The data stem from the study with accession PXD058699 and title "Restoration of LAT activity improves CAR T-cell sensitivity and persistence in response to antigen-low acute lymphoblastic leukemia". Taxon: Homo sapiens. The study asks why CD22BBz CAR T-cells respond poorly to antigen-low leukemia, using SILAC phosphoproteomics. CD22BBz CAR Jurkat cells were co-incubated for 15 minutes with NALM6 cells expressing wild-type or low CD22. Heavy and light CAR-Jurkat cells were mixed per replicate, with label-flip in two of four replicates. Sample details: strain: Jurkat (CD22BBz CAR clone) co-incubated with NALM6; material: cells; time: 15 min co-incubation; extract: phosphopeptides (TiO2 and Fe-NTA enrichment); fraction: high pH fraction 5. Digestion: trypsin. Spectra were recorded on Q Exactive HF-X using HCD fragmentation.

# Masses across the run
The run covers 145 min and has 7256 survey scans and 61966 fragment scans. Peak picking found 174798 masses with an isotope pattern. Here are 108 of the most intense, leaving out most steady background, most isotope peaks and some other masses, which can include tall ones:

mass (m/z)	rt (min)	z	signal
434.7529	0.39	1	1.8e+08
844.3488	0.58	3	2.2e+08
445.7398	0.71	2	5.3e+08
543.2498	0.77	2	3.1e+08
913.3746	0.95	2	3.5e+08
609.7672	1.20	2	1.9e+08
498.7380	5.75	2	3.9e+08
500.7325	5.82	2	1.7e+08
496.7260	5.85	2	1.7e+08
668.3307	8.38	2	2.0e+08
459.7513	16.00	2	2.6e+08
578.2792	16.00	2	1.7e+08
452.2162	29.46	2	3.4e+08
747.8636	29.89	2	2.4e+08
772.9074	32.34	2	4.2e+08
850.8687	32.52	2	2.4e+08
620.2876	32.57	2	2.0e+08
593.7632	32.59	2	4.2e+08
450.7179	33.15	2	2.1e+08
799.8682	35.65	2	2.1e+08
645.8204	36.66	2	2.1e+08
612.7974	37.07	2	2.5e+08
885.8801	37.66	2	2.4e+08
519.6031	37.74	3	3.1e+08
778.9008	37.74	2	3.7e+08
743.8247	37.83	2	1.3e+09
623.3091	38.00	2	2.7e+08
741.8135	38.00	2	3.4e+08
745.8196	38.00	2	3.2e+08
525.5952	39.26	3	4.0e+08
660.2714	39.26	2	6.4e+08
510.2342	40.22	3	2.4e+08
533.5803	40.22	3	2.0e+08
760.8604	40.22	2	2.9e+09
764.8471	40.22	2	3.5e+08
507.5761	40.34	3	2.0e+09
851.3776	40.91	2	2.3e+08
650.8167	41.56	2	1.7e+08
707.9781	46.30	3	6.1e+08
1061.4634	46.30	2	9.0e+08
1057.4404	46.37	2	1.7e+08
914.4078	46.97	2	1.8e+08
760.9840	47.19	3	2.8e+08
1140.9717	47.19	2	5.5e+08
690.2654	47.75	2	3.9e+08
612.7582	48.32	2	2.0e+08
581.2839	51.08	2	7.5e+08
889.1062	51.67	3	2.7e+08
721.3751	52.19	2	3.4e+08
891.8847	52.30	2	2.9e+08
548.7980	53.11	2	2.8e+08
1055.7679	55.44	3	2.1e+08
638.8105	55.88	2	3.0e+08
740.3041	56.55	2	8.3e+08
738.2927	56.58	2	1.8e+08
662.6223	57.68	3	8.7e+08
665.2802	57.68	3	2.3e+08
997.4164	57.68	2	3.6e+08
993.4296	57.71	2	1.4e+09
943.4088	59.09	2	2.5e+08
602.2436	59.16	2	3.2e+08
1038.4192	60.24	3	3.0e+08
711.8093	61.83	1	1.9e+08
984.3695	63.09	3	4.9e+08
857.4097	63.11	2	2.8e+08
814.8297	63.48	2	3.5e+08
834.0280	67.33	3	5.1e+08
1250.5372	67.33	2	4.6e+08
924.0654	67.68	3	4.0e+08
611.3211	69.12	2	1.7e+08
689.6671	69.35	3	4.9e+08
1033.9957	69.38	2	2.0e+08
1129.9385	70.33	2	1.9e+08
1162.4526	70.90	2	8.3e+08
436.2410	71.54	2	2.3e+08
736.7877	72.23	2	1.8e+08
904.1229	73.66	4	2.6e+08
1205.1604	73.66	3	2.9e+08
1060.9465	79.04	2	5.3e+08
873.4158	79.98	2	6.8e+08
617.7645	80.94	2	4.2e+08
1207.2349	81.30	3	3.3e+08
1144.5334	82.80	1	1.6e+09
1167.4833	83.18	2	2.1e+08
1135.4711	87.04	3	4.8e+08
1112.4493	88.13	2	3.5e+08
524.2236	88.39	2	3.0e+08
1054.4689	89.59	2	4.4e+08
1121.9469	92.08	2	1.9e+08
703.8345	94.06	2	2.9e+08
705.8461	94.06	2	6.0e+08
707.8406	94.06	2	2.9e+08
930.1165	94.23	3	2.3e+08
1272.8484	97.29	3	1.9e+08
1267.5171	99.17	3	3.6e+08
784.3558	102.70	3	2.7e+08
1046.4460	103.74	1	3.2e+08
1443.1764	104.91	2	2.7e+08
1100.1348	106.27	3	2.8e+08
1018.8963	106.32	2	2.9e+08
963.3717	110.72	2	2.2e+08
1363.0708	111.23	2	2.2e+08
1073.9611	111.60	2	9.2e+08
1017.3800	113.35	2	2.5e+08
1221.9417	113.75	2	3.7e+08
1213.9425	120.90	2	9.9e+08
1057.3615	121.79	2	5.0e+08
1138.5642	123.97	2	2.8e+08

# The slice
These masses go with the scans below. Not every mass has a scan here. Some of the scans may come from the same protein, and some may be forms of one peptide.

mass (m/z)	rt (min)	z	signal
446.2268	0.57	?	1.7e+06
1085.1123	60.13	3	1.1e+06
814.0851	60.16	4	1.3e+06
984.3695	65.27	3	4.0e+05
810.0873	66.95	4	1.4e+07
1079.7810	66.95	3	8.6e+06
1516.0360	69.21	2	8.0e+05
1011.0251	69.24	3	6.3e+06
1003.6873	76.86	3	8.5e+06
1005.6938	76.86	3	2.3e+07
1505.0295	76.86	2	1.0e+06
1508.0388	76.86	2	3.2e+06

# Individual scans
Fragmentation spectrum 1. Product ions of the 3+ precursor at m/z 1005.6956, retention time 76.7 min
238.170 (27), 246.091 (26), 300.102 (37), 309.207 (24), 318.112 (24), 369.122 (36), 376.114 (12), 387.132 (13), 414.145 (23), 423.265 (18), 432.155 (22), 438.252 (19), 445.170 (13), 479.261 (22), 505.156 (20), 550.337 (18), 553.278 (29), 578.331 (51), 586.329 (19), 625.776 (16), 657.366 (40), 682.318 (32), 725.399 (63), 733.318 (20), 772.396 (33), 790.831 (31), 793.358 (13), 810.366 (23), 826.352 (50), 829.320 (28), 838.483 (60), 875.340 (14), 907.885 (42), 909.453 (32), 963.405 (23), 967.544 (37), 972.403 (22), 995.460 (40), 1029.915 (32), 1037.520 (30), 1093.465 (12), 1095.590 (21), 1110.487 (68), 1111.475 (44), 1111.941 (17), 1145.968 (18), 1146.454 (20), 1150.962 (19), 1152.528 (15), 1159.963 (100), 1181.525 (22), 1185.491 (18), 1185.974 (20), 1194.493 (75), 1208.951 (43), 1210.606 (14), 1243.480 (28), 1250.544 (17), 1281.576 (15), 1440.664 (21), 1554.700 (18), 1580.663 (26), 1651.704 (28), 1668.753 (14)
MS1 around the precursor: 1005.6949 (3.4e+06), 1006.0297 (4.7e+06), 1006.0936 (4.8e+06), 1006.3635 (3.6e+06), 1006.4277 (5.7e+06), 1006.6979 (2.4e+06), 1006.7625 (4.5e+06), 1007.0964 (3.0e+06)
ID: EGMNPS[Phospho]YDEYADS[Phospho]DEDQHDAYLER[Label:13C(6)]
P(correct): 85%
Other contenders: EGMNPSY[Phospho]DEYADS[Phospho]DEDQHDAYLER[Label:13C(6)] - 10%
From: FACT complex subunit SSRP1 (SSRP1, Q08945)
Assigned peaks for the leading candidate: 423.265 = y3; 586.329 = y4; 657.366 = y5; 772.396 = y6; 909.453 = y7; 1037.520 = y8; 1152.528 = y9; 1281.576 = y10; 875.340 = y14^2+; 318.112 = b3; 432.155 = b4; 733.318 = y12-98^2+; 1580.663 = y13-98; 790.831 = y13-98^2+; 1651.704 = y14-98; 826.352 = y14-98^2+; 907.885 = y15-98^2+; 972.403 = y16-98^2+; 1029.915 = y17-98^2+; 1243.480 = y20-98^2+; 300.102 = b3-18; 414.145 = b4-18

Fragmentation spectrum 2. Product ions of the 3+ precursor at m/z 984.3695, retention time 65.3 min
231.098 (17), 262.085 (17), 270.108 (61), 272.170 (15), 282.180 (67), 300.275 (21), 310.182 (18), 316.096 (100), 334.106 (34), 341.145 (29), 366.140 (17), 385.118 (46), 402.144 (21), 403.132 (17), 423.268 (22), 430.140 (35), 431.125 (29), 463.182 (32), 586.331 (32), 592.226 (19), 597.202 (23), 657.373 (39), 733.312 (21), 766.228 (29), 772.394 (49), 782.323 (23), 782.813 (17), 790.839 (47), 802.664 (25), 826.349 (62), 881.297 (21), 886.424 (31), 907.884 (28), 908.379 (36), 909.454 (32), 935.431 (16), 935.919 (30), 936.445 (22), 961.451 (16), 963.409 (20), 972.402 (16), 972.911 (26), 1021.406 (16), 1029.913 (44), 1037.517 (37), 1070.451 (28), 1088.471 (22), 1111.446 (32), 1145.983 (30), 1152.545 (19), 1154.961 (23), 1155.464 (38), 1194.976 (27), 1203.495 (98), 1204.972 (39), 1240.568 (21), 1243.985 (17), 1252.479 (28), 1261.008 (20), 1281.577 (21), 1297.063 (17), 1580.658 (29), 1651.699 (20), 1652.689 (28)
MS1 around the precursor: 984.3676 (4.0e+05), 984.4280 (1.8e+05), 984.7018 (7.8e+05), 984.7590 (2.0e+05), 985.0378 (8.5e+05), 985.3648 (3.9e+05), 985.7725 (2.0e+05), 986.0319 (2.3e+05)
Compared with scan 1, this peptide measures about 63.98 Da lighter. Shared peaks include that scan's y3, y4, y5, y6, y7, y8, y9 and y10.
ID: EGM[Oxidation]NPSYDEYADS[Phospho]DEDQHDAYLER[Label:13C(6)]
P(correct): 99%
From: FACT complex subunit SSRP1 (SSRP1, Q08945)
Assigned peaks: 310.182 = y2; 423.268 = y3; 586.331 = y4; 657.373 = y5; 772.394 = y6; 909.454 = y7; 1037.517 = y8; 1152.545 = y9; 1281.577 = y10; 1021.406 = y16^2+; 1252.479 = y20^2+; 334.106 = b3; 733.312 = y12-98^2+; 1580.658 = y13-98; 790.839 = y13-98^2+; 1651.699 = y14-98; 826.349 = y14-98^2+; 907.884 = y15-98^2+; 972.402 = y16-98^2+; 1029.913 = y17-98^2+; 1111.446 = y18-98^2+; 1154.961 = y19-98^2+; 1203.495 = y20-98^2+; 1243.985 = y20-17^2+; 270.108 = b3-64; 316.096 = b3-18; 430.140 = b4-18; 431.125 = b4-17; 262.085 = internal M[Oxidation]N; 463.182 = internal PSYD; 592.226 = internal PSYDE; 908.379 = y15-98^2+ isotope; 972.911 = y16-98^2+ isotope; 1155.464 = y19-98^2+ isotope; 1652.689 = y14-98 isotope

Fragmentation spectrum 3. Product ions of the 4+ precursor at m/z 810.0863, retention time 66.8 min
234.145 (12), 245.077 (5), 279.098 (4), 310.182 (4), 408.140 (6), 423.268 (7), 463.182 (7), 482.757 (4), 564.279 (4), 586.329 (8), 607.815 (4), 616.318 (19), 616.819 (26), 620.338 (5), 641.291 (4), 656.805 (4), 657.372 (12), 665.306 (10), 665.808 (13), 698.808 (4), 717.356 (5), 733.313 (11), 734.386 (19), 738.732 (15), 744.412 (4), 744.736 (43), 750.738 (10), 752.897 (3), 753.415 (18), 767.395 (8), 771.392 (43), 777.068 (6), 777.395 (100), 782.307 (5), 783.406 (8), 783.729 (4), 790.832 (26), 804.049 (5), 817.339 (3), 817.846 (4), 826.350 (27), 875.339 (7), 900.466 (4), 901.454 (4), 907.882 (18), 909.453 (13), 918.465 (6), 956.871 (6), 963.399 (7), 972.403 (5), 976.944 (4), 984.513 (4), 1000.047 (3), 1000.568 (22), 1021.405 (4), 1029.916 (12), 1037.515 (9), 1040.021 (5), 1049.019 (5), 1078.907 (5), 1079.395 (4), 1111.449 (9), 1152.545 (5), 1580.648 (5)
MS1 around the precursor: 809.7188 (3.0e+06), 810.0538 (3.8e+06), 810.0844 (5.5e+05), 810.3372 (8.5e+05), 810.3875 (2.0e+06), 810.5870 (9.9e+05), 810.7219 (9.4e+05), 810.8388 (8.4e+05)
Compared with scan 1, this peptide measures about 222.25 Da heavier. Recurring here: scan 1's y3, y4, y5, y7, y8, y9 and y14^2+.
ID: GLK[Label:2H(4)]EGMNPSYDEYADS[Phospho]DEDQHDAYLER[Label:13C(6)]
P(correct): 99%
From: FACT complex subunit SSRP1 (SSRP1, Q08945)
Assigned peaks: 310.182 = y2; 423.268 = y3; 586.329 = y4; 657.372 = y5; 909.453 = y7; 1037.515 = y8; 1152.545 = y9; 641.291 = y10^2+; 698.808 = y11^2+; 782.307 = y12^2+; 875.339 = y14^2+; 956.871 = y15^2+; 1021.405 = y16^2+; 1078.907 = y17^2+; 620.338 = b6; 734.386 = b7; 918.465 = b9; 733.313 = y12-98^2+; 1580.648 = y13-98; 790.832 = y13-98^2+; 826.350 = y14-98^2+; 907.882 = y15-98^2+; 972.403 = y16-98^2+; 1029.916 = y17-98^2+; 1111.449 = y18-98^2+; 717.356 = b7-17; 900.466 = b9-18; 408.140 = internal YDE; 463.182 = internal PSYD

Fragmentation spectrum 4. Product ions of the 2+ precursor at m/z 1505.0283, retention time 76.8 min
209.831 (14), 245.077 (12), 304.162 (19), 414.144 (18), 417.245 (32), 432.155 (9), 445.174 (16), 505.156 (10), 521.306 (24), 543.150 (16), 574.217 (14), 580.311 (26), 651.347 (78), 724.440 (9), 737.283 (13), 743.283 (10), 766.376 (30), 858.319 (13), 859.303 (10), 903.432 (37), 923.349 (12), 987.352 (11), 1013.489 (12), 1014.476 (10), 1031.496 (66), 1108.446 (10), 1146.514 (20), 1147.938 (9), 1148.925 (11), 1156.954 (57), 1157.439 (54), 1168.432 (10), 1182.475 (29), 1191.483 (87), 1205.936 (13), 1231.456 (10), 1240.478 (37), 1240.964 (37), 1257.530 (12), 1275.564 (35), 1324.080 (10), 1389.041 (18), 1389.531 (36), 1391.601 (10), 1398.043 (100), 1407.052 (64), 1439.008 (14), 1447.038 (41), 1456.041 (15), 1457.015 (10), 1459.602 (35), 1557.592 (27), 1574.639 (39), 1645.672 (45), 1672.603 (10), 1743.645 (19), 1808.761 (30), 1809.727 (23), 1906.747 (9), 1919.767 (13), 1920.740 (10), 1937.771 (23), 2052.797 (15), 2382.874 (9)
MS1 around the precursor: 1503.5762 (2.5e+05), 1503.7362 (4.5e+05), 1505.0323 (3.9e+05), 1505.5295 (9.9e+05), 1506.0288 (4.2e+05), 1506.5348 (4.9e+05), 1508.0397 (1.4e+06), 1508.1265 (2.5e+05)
Against scan 1, this peptide measures about 6.02 Da lighter. Shared peaks include scan 1's b4. Shifted by that mass: that scan's y3 to 417.245, y4 to 580.311, y5 to 651.347, y6 to 766.376, y7 to 903.432.
ID: EGMNPS[Phospho]YDEYADS[Phospho]DEDQHDAYLER
P(correct): 99%
From: FACT complex subunit SSRP1 (SSRP1, Q08945)
Assigned peaks: 304.162 = y2; 417.245 = y3; 580.311 = y4; 651.347 = y5; 766.376 = y6; 903.432 = y7; 1031.496 = y8; 1146.514 = y9; 1275.564 = y10; 1557.592 = y12; 1672.603 = y13; 1743.645 = y14; 1157.439 = y18^2+; 432.155 = b4; 1013.489 = y8-18; 1014.476 = y8-17; 1459.602 = y12-98; 1574.639 = y13-98; 1645.672 = y14-98; 1808.761 = y15-98; 1937.771 = y16-98; 2052.797 = y17-98; 1108.446 = y18-98^2+; 1148.925 = y18-17^2+; 2382.874 = y19-98; 1240.478 = y20-98^2+; 414.144 = b4-18; 1168.432 = b10-98; 1456.041 = parent-98^2+; 245.077 = internal DE; 543.150 = internal PS[Phospho]YD

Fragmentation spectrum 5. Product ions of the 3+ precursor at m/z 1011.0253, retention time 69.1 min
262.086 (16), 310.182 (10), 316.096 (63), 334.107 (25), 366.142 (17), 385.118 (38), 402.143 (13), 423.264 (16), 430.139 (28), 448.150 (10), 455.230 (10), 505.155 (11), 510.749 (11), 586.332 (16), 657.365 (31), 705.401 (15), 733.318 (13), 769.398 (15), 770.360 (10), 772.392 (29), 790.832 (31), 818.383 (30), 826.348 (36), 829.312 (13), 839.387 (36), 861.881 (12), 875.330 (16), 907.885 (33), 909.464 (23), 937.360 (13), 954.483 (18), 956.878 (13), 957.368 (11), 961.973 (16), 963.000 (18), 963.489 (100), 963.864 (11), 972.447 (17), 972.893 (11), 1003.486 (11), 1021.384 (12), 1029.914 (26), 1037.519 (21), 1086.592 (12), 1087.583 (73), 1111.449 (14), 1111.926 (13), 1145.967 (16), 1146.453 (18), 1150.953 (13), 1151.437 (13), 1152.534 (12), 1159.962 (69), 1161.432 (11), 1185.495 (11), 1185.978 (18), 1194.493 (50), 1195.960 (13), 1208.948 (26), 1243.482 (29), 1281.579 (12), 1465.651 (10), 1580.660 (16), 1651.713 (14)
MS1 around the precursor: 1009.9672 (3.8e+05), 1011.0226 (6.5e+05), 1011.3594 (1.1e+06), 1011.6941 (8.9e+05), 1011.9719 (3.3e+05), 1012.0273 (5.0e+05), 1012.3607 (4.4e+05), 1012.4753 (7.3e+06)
Relative to scan 2, the neutral mass is about 79.97 Da heavier. Shared peaks include that scan's y4, y5, y6, y7, y8, y9, y10 and y16^2+.
ID: EGM[Oxidation]NPS[Phospho]YDEYADS[Phospho]DEDQHDAYLER[Label:13C(6)]
P(correct): 95%
From: FACT complex subunit SSRP1 (SSRP1, Q08945)
Assigned peaks: 310.182 = y2; 423.264 = y3; 586.332 = y4; 657.365 = y5; 772.392 = y6; 909.464 = y7; 455.230 = y7^2+; 1037.519 = y8; 1152.534 = y9; 1281.579 = y10; 875.330 = y14^2+; 956.878 = y15^2+; 1021.384 = y16^2+; 334.107 = b3; 448.150 = b4; 510.749 = y8-17^2+; 1465.651 = y12-98; 733.318 = y12-98^2+; 1580.660 = y13-98; 790.832 = y13-98^2+; 1651.713 = y14-98; 826.348 = y14-98^2+; 907.885 = y15-98^2+; 1029.914 = y17-98^2+; 1111.449 = y18-98^2+; 1151.437 = y18-18^2+; 1243.482 = y20-98^2+; 316.096 = b3-18; 430.139 = b4-18; 262.086 = internal M[Oxidation]N

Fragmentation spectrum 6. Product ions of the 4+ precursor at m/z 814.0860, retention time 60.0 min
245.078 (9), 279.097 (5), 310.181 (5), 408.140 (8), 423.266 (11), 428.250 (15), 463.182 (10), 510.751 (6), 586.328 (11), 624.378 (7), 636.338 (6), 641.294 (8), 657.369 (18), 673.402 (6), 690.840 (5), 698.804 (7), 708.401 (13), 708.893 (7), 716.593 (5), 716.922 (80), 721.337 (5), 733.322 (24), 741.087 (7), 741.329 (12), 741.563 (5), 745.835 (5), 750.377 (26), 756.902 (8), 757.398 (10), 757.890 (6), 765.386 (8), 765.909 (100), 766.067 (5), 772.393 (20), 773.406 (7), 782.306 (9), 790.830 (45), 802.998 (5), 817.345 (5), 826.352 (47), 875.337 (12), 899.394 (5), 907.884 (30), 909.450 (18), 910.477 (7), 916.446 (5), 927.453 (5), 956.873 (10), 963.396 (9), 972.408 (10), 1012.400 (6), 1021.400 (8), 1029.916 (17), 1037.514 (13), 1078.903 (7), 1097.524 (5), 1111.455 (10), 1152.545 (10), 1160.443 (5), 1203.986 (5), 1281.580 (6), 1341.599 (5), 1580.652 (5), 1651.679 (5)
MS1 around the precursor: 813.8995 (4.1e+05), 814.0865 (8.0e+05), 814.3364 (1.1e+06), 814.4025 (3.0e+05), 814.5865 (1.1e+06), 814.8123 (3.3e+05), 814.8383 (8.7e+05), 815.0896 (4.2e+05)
Relative to scan 3, the neutral mass is about 16.00 Da heavier. Shared peaks include that scan's y9, y10^2+, y11^2+, y12^2+, y14^2+, y15^2+, y16^2+ and y17^2+. Moved by the same mass: scan 3's b6 to 636.338, b7 to 750.377.
ID: GLK[Label:2H(4)]EGM[Oxidation]NPSYDEYADS[Phospho]DEDQHDAYLER[Label:13C(6)]
P(correct): 99%
From: FACT complex subunit SSRP1 (SSRP1, Q08945)
Assigned peaks: 310.181 = y2; 423.266 = y3; 586.328 = y4; 657.369 = y5; 772.393 = y6; 909.450 = y7; 1037.514 = y8; 1152.545 = y9; 1281.580 = y10; 641.294 = y10^2+; 698.804 = y11^2+; 782.306 = y12^2+; 875.337 = y14^2+; 956.873 = y15^2+; 1021.400 = y16^2+; 1078.903 = y17^2+; 1160.443 = y18^2+; 636.338 = b6; 750.377 = b7; 1097.524 = b10; 1341.599 = b12; 510.751 = y8-17^2+; 733.322 = y12-98^2+; 1580.652 = y13-98; 790.830 = y13-98^2+; 1651.679 = y14-98; 826.352 = y14-98^2+; 907.884 = y15-98^2+; 972.408 = y16-98^2+; 1012.400 = y16-18^2+; 1029.916 = y17-98^2+; 1111.455 = y18-98^2+; 916.446 = b9-18; 245.078 = internal DE; 279.097 = internal YD; 408.140 = internal YDE; 463.182 = internal PSYD

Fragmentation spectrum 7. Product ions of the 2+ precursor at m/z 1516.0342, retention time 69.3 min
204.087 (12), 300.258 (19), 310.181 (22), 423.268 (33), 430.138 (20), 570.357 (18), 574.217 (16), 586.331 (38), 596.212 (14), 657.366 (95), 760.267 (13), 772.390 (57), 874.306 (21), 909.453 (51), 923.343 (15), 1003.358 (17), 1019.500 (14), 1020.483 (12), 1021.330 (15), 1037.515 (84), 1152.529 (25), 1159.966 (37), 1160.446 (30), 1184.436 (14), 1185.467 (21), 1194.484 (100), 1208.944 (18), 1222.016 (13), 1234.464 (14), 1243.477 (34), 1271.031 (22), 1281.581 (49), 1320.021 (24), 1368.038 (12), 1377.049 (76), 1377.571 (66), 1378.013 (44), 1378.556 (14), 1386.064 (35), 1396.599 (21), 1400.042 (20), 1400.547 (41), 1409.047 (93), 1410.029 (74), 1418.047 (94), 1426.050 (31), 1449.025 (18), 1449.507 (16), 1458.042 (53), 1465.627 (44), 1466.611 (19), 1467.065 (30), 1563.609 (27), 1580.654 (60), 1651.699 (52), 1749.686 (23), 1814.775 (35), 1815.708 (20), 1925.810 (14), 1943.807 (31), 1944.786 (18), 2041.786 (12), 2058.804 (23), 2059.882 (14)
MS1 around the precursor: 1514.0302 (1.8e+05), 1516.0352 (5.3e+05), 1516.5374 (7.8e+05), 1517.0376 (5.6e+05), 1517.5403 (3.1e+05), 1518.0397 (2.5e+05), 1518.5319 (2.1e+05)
Same neutral mass as scan 5, in a different charge state and at about the same time. Shared peaks include that scan's y3, y4, y5, y6, y7, y8, y9 and y10.
ID: EGM[Oxidation]NPS[Phospho]YDEYADS[Phospho]DEDQHDAYLER[Label:13C(6)]
P(correct): 99%
From: FACT complex subunit SSRP1 (SSRP1, Q08945)
Assigned peaks: 310.181 = y2; 423.268 = y3; 586.331 = y4; 657.366 = y5; 772.390 = y6; 909.453 = y7; 1037.515 = y8; 1152.529 = y9; 1281.581 = y10; 1396.599 = y11; 1563.609 = y12; 1749.686 = y14; 2041.786 = y16; 1160.446 = y18^2+; 1019.500 = y8-18; 1020.483 = y8-17; 1465.627 = y12-98; 1580.654 = y13-98; 1651.699 = y14-98; 1814.775 = y15-98; 1943.807 = y16-98; 2058.804 = y17-98; 1243.477 = y20-98^2+; 430.138 = b4-18; 1184.436 = b10-98; 1467.065 = parent-98^2+

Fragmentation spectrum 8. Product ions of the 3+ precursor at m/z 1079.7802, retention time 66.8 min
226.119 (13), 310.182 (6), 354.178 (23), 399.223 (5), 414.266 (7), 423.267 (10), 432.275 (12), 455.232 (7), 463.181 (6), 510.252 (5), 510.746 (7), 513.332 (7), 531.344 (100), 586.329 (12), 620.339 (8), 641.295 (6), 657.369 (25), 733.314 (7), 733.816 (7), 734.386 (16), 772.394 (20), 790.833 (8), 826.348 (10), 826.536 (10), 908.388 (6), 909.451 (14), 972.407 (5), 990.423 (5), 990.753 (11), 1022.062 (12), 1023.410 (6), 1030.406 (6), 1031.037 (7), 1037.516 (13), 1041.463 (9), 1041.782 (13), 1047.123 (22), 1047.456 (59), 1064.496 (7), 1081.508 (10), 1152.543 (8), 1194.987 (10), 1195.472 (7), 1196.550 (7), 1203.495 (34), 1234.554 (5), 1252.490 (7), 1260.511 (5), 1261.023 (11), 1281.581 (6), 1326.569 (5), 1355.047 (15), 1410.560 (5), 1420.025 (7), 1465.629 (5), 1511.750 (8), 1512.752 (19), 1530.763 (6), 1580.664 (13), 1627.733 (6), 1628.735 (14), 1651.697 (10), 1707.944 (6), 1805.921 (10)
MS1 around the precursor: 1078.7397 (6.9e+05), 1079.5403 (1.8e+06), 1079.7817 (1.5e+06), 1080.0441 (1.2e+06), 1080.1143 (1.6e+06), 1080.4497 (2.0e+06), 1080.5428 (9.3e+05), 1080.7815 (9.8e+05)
Same neutral mass as scan 3, at another charge and at about the same time. Shared peaks include scan 3's y2, y3, y4, y5, y7, y8, y9 and y10^2+.
ID: GLK[Label:2H(4)]EGMNPSYDEYADS[Phospho]DEDQHDAYLER[Label:13C(6)]
P(correct): 99%
From: FACT complex subunit SSRP1 (SSRP1, Q08945)
Assigned peaks: 310.182 = y2; 423.267 = y3; 586.329 = y4; 657.369 = y5; 772.394 = y6; 909.451 = y7; 455.232 = y7^2+; 1037.516 = y8; 1152.543 = y9; 1281.581 = y10; 641.295 = y10^2+; 1252.490 = y20^2+; 432.275 = b4; 620.339 = b6; 734.386 = b7; 1196.550 = b11; 510.252 = y8-18^2+; 510.746 = y8-17^2+; 1465.629 = y12-98; 733.314 = y12-98^2+; 1580.664 = y13-98; 790.833 = y13-98^2+; 1651.697 = y14-98; 826.348 = y14-98^2+; 972.407 = y16-98^2+; 1203.495 = y20-98^2+; 1260.511 = y21-98^2+; 414.266 = b4-18; 1064.496 = b10-17; 1047.123 = parent-98^3+; 463.181 = internal PSYD; 733.816 = y12-98^2+ isotope; 1047.456 = parent-98^3+ isotope; 1261.023 = y21-98^2+ isotope

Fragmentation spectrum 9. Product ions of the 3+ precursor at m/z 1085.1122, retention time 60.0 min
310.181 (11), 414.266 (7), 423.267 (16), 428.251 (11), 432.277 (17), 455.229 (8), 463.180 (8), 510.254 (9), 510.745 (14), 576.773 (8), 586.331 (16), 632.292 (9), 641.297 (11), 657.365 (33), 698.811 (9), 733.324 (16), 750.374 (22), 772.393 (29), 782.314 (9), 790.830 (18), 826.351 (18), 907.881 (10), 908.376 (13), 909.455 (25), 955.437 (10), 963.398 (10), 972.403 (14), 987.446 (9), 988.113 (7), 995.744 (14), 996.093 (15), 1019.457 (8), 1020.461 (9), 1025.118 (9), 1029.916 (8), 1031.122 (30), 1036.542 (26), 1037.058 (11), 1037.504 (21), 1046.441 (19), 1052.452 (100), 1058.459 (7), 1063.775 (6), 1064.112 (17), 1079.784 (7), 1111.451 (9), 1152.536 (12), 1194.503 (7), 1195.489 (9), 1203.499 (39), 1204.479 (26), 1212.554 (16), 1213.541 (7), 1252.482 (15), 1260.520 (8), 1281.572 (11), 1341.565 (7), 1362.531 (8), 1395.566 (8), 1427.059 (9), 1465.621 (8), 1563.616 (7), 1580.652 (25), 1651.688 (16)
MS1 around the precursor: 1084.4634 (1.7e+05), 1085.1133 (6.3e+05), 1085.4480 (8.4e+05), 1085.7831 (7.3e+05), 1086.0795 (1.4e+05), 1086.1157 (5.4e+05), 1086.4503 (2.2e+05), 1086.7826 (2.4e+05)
The same neutral mass as scan 6, at another charge and at about the same time. The peaks in common include scan 6's y6, y7, y8, y9, y10, y10^2+, y11^2+ and y12^2+.
ID: GLK[Label:2H(4)]EGM[Oxidation]NPSYDEYADS[Phospho]DEDQHDAYLER[Label:13C(6)]
P(correct): 99%
From: FACT complex subunit SSRP1 (SSRP1, Q08945)
Assigned peaks: 310.181 = y2; 423.267 = y3; 586.331 = y4; 657.365 = y5; 772.393 = y6; 909.455 = y7; 455.229 = y7^2+; 1037.504 = y8; 1152.536 = y9; 576.773 = y9^2+; 1281.572 = y10; 641.297 = y10^2+; 698.811 = y11^2+; 1563.616 = y12; 782.314 = y12^2+; 1252.482 = y20^2+; 432.277 = b4; 750.374 = b7; 1212.554 = b11; 510.254 = y8-18^2+; 510.745 = y8-17^2+; 632.292 = y10-18^2+; 1465.621 = y12-98; 733.324 = y12-98^2+; 1580.652 = y13-98; 790.830 = y13-98^2+; 1651.688 = y14-98; 826.351 = y14-98^2+; 907.881 = y15-98^2+; 972.403 = y16-98^2+; 1029.916 = y17-98^2+; 1111.451 = y18-98^2+; 1203.499 = y20-98^2+; 1260.520 = y21-98^2+; 1362.531 = y23-98^2+; 1427.059 = y24-98^2+; 414.266 = b4-18; 1052.452 = parent-98^3+; 1063.775 = parent-64^3+; 463.180 = internal PSYD; 908.376 = y15-98^2+ isotope; 1064.112 = parent-64^3+ isotope

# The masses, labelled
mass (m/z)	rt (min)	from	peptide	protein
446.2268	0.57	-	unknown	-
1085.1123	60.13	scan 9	GLK[Label:2H(4)]EGM[Oxidation]NPSYDEYADS[Phospho]DEDQHDAYLER[Label:13C(6)]	SSRP1
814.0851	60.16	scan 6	GLK[Label:2H(4)]EGM[Oxidation]NPSYDEYADS[Phospho]DEDQHDAYLER[Label:13C(6)]	SSRP1
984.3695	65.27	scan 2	EGM[Oxidation]NPSYDEYADS[Phospho]DEDQHDAYLER[Label:13C(6)]	SSRP1
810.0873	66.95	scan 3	GLK[Label:2H(4)]EGMNPSYDEYADS[Phospho]DEDQHDAYLER[Label:13C(6)]	SSRP1
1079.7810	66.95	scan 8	GLK[Label:2H(4)]EGMNPSYDEYADS[Phospho]DEDQHDAYLER[Label:13C(6)]	SSRP1
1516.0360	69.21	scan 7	EGM[Oxidation]NPS[Phospho]YDEYADS[Phospho]DEDQHDAYLER[Label:13C(6)]	SSRP1
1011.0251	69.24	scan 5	EGM[Oxidation]NPS[Phospho]YDEYADS[Phospho]DEDQHDAYLER[Label:13C(6)]	SSRP1
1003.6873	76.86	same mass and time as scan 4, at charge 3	EGMNPS[Phospho]YDEYADS[Phospho]DEDQHDAYLER	SSRP1
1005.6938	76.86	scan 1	EGMNPS[Phospho]YDEYADS[Phospho]DEDQHDAYLER[Label:13C(6)] (site uncertain)	SSRP1
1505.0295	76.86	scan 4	EGMNPS[Phospho]YDEYADS[Phospho]DEDQHDAYLER	SSRP1
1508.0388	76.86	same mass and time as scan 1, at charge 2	EGMNPS[Phospho]YDEYADS[Phospho]DEDQHDAYLER[Label:13C(6)] (site uncertain)	SSRP1

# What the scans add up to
- Scans 1, 2, 3, 4, 5, 6, 7, 8 and 9: 2 peptides of FACT complex subunit SSRP1 (SSRP1, Q08945). These scans cover residues 429-455 of its 709 residues.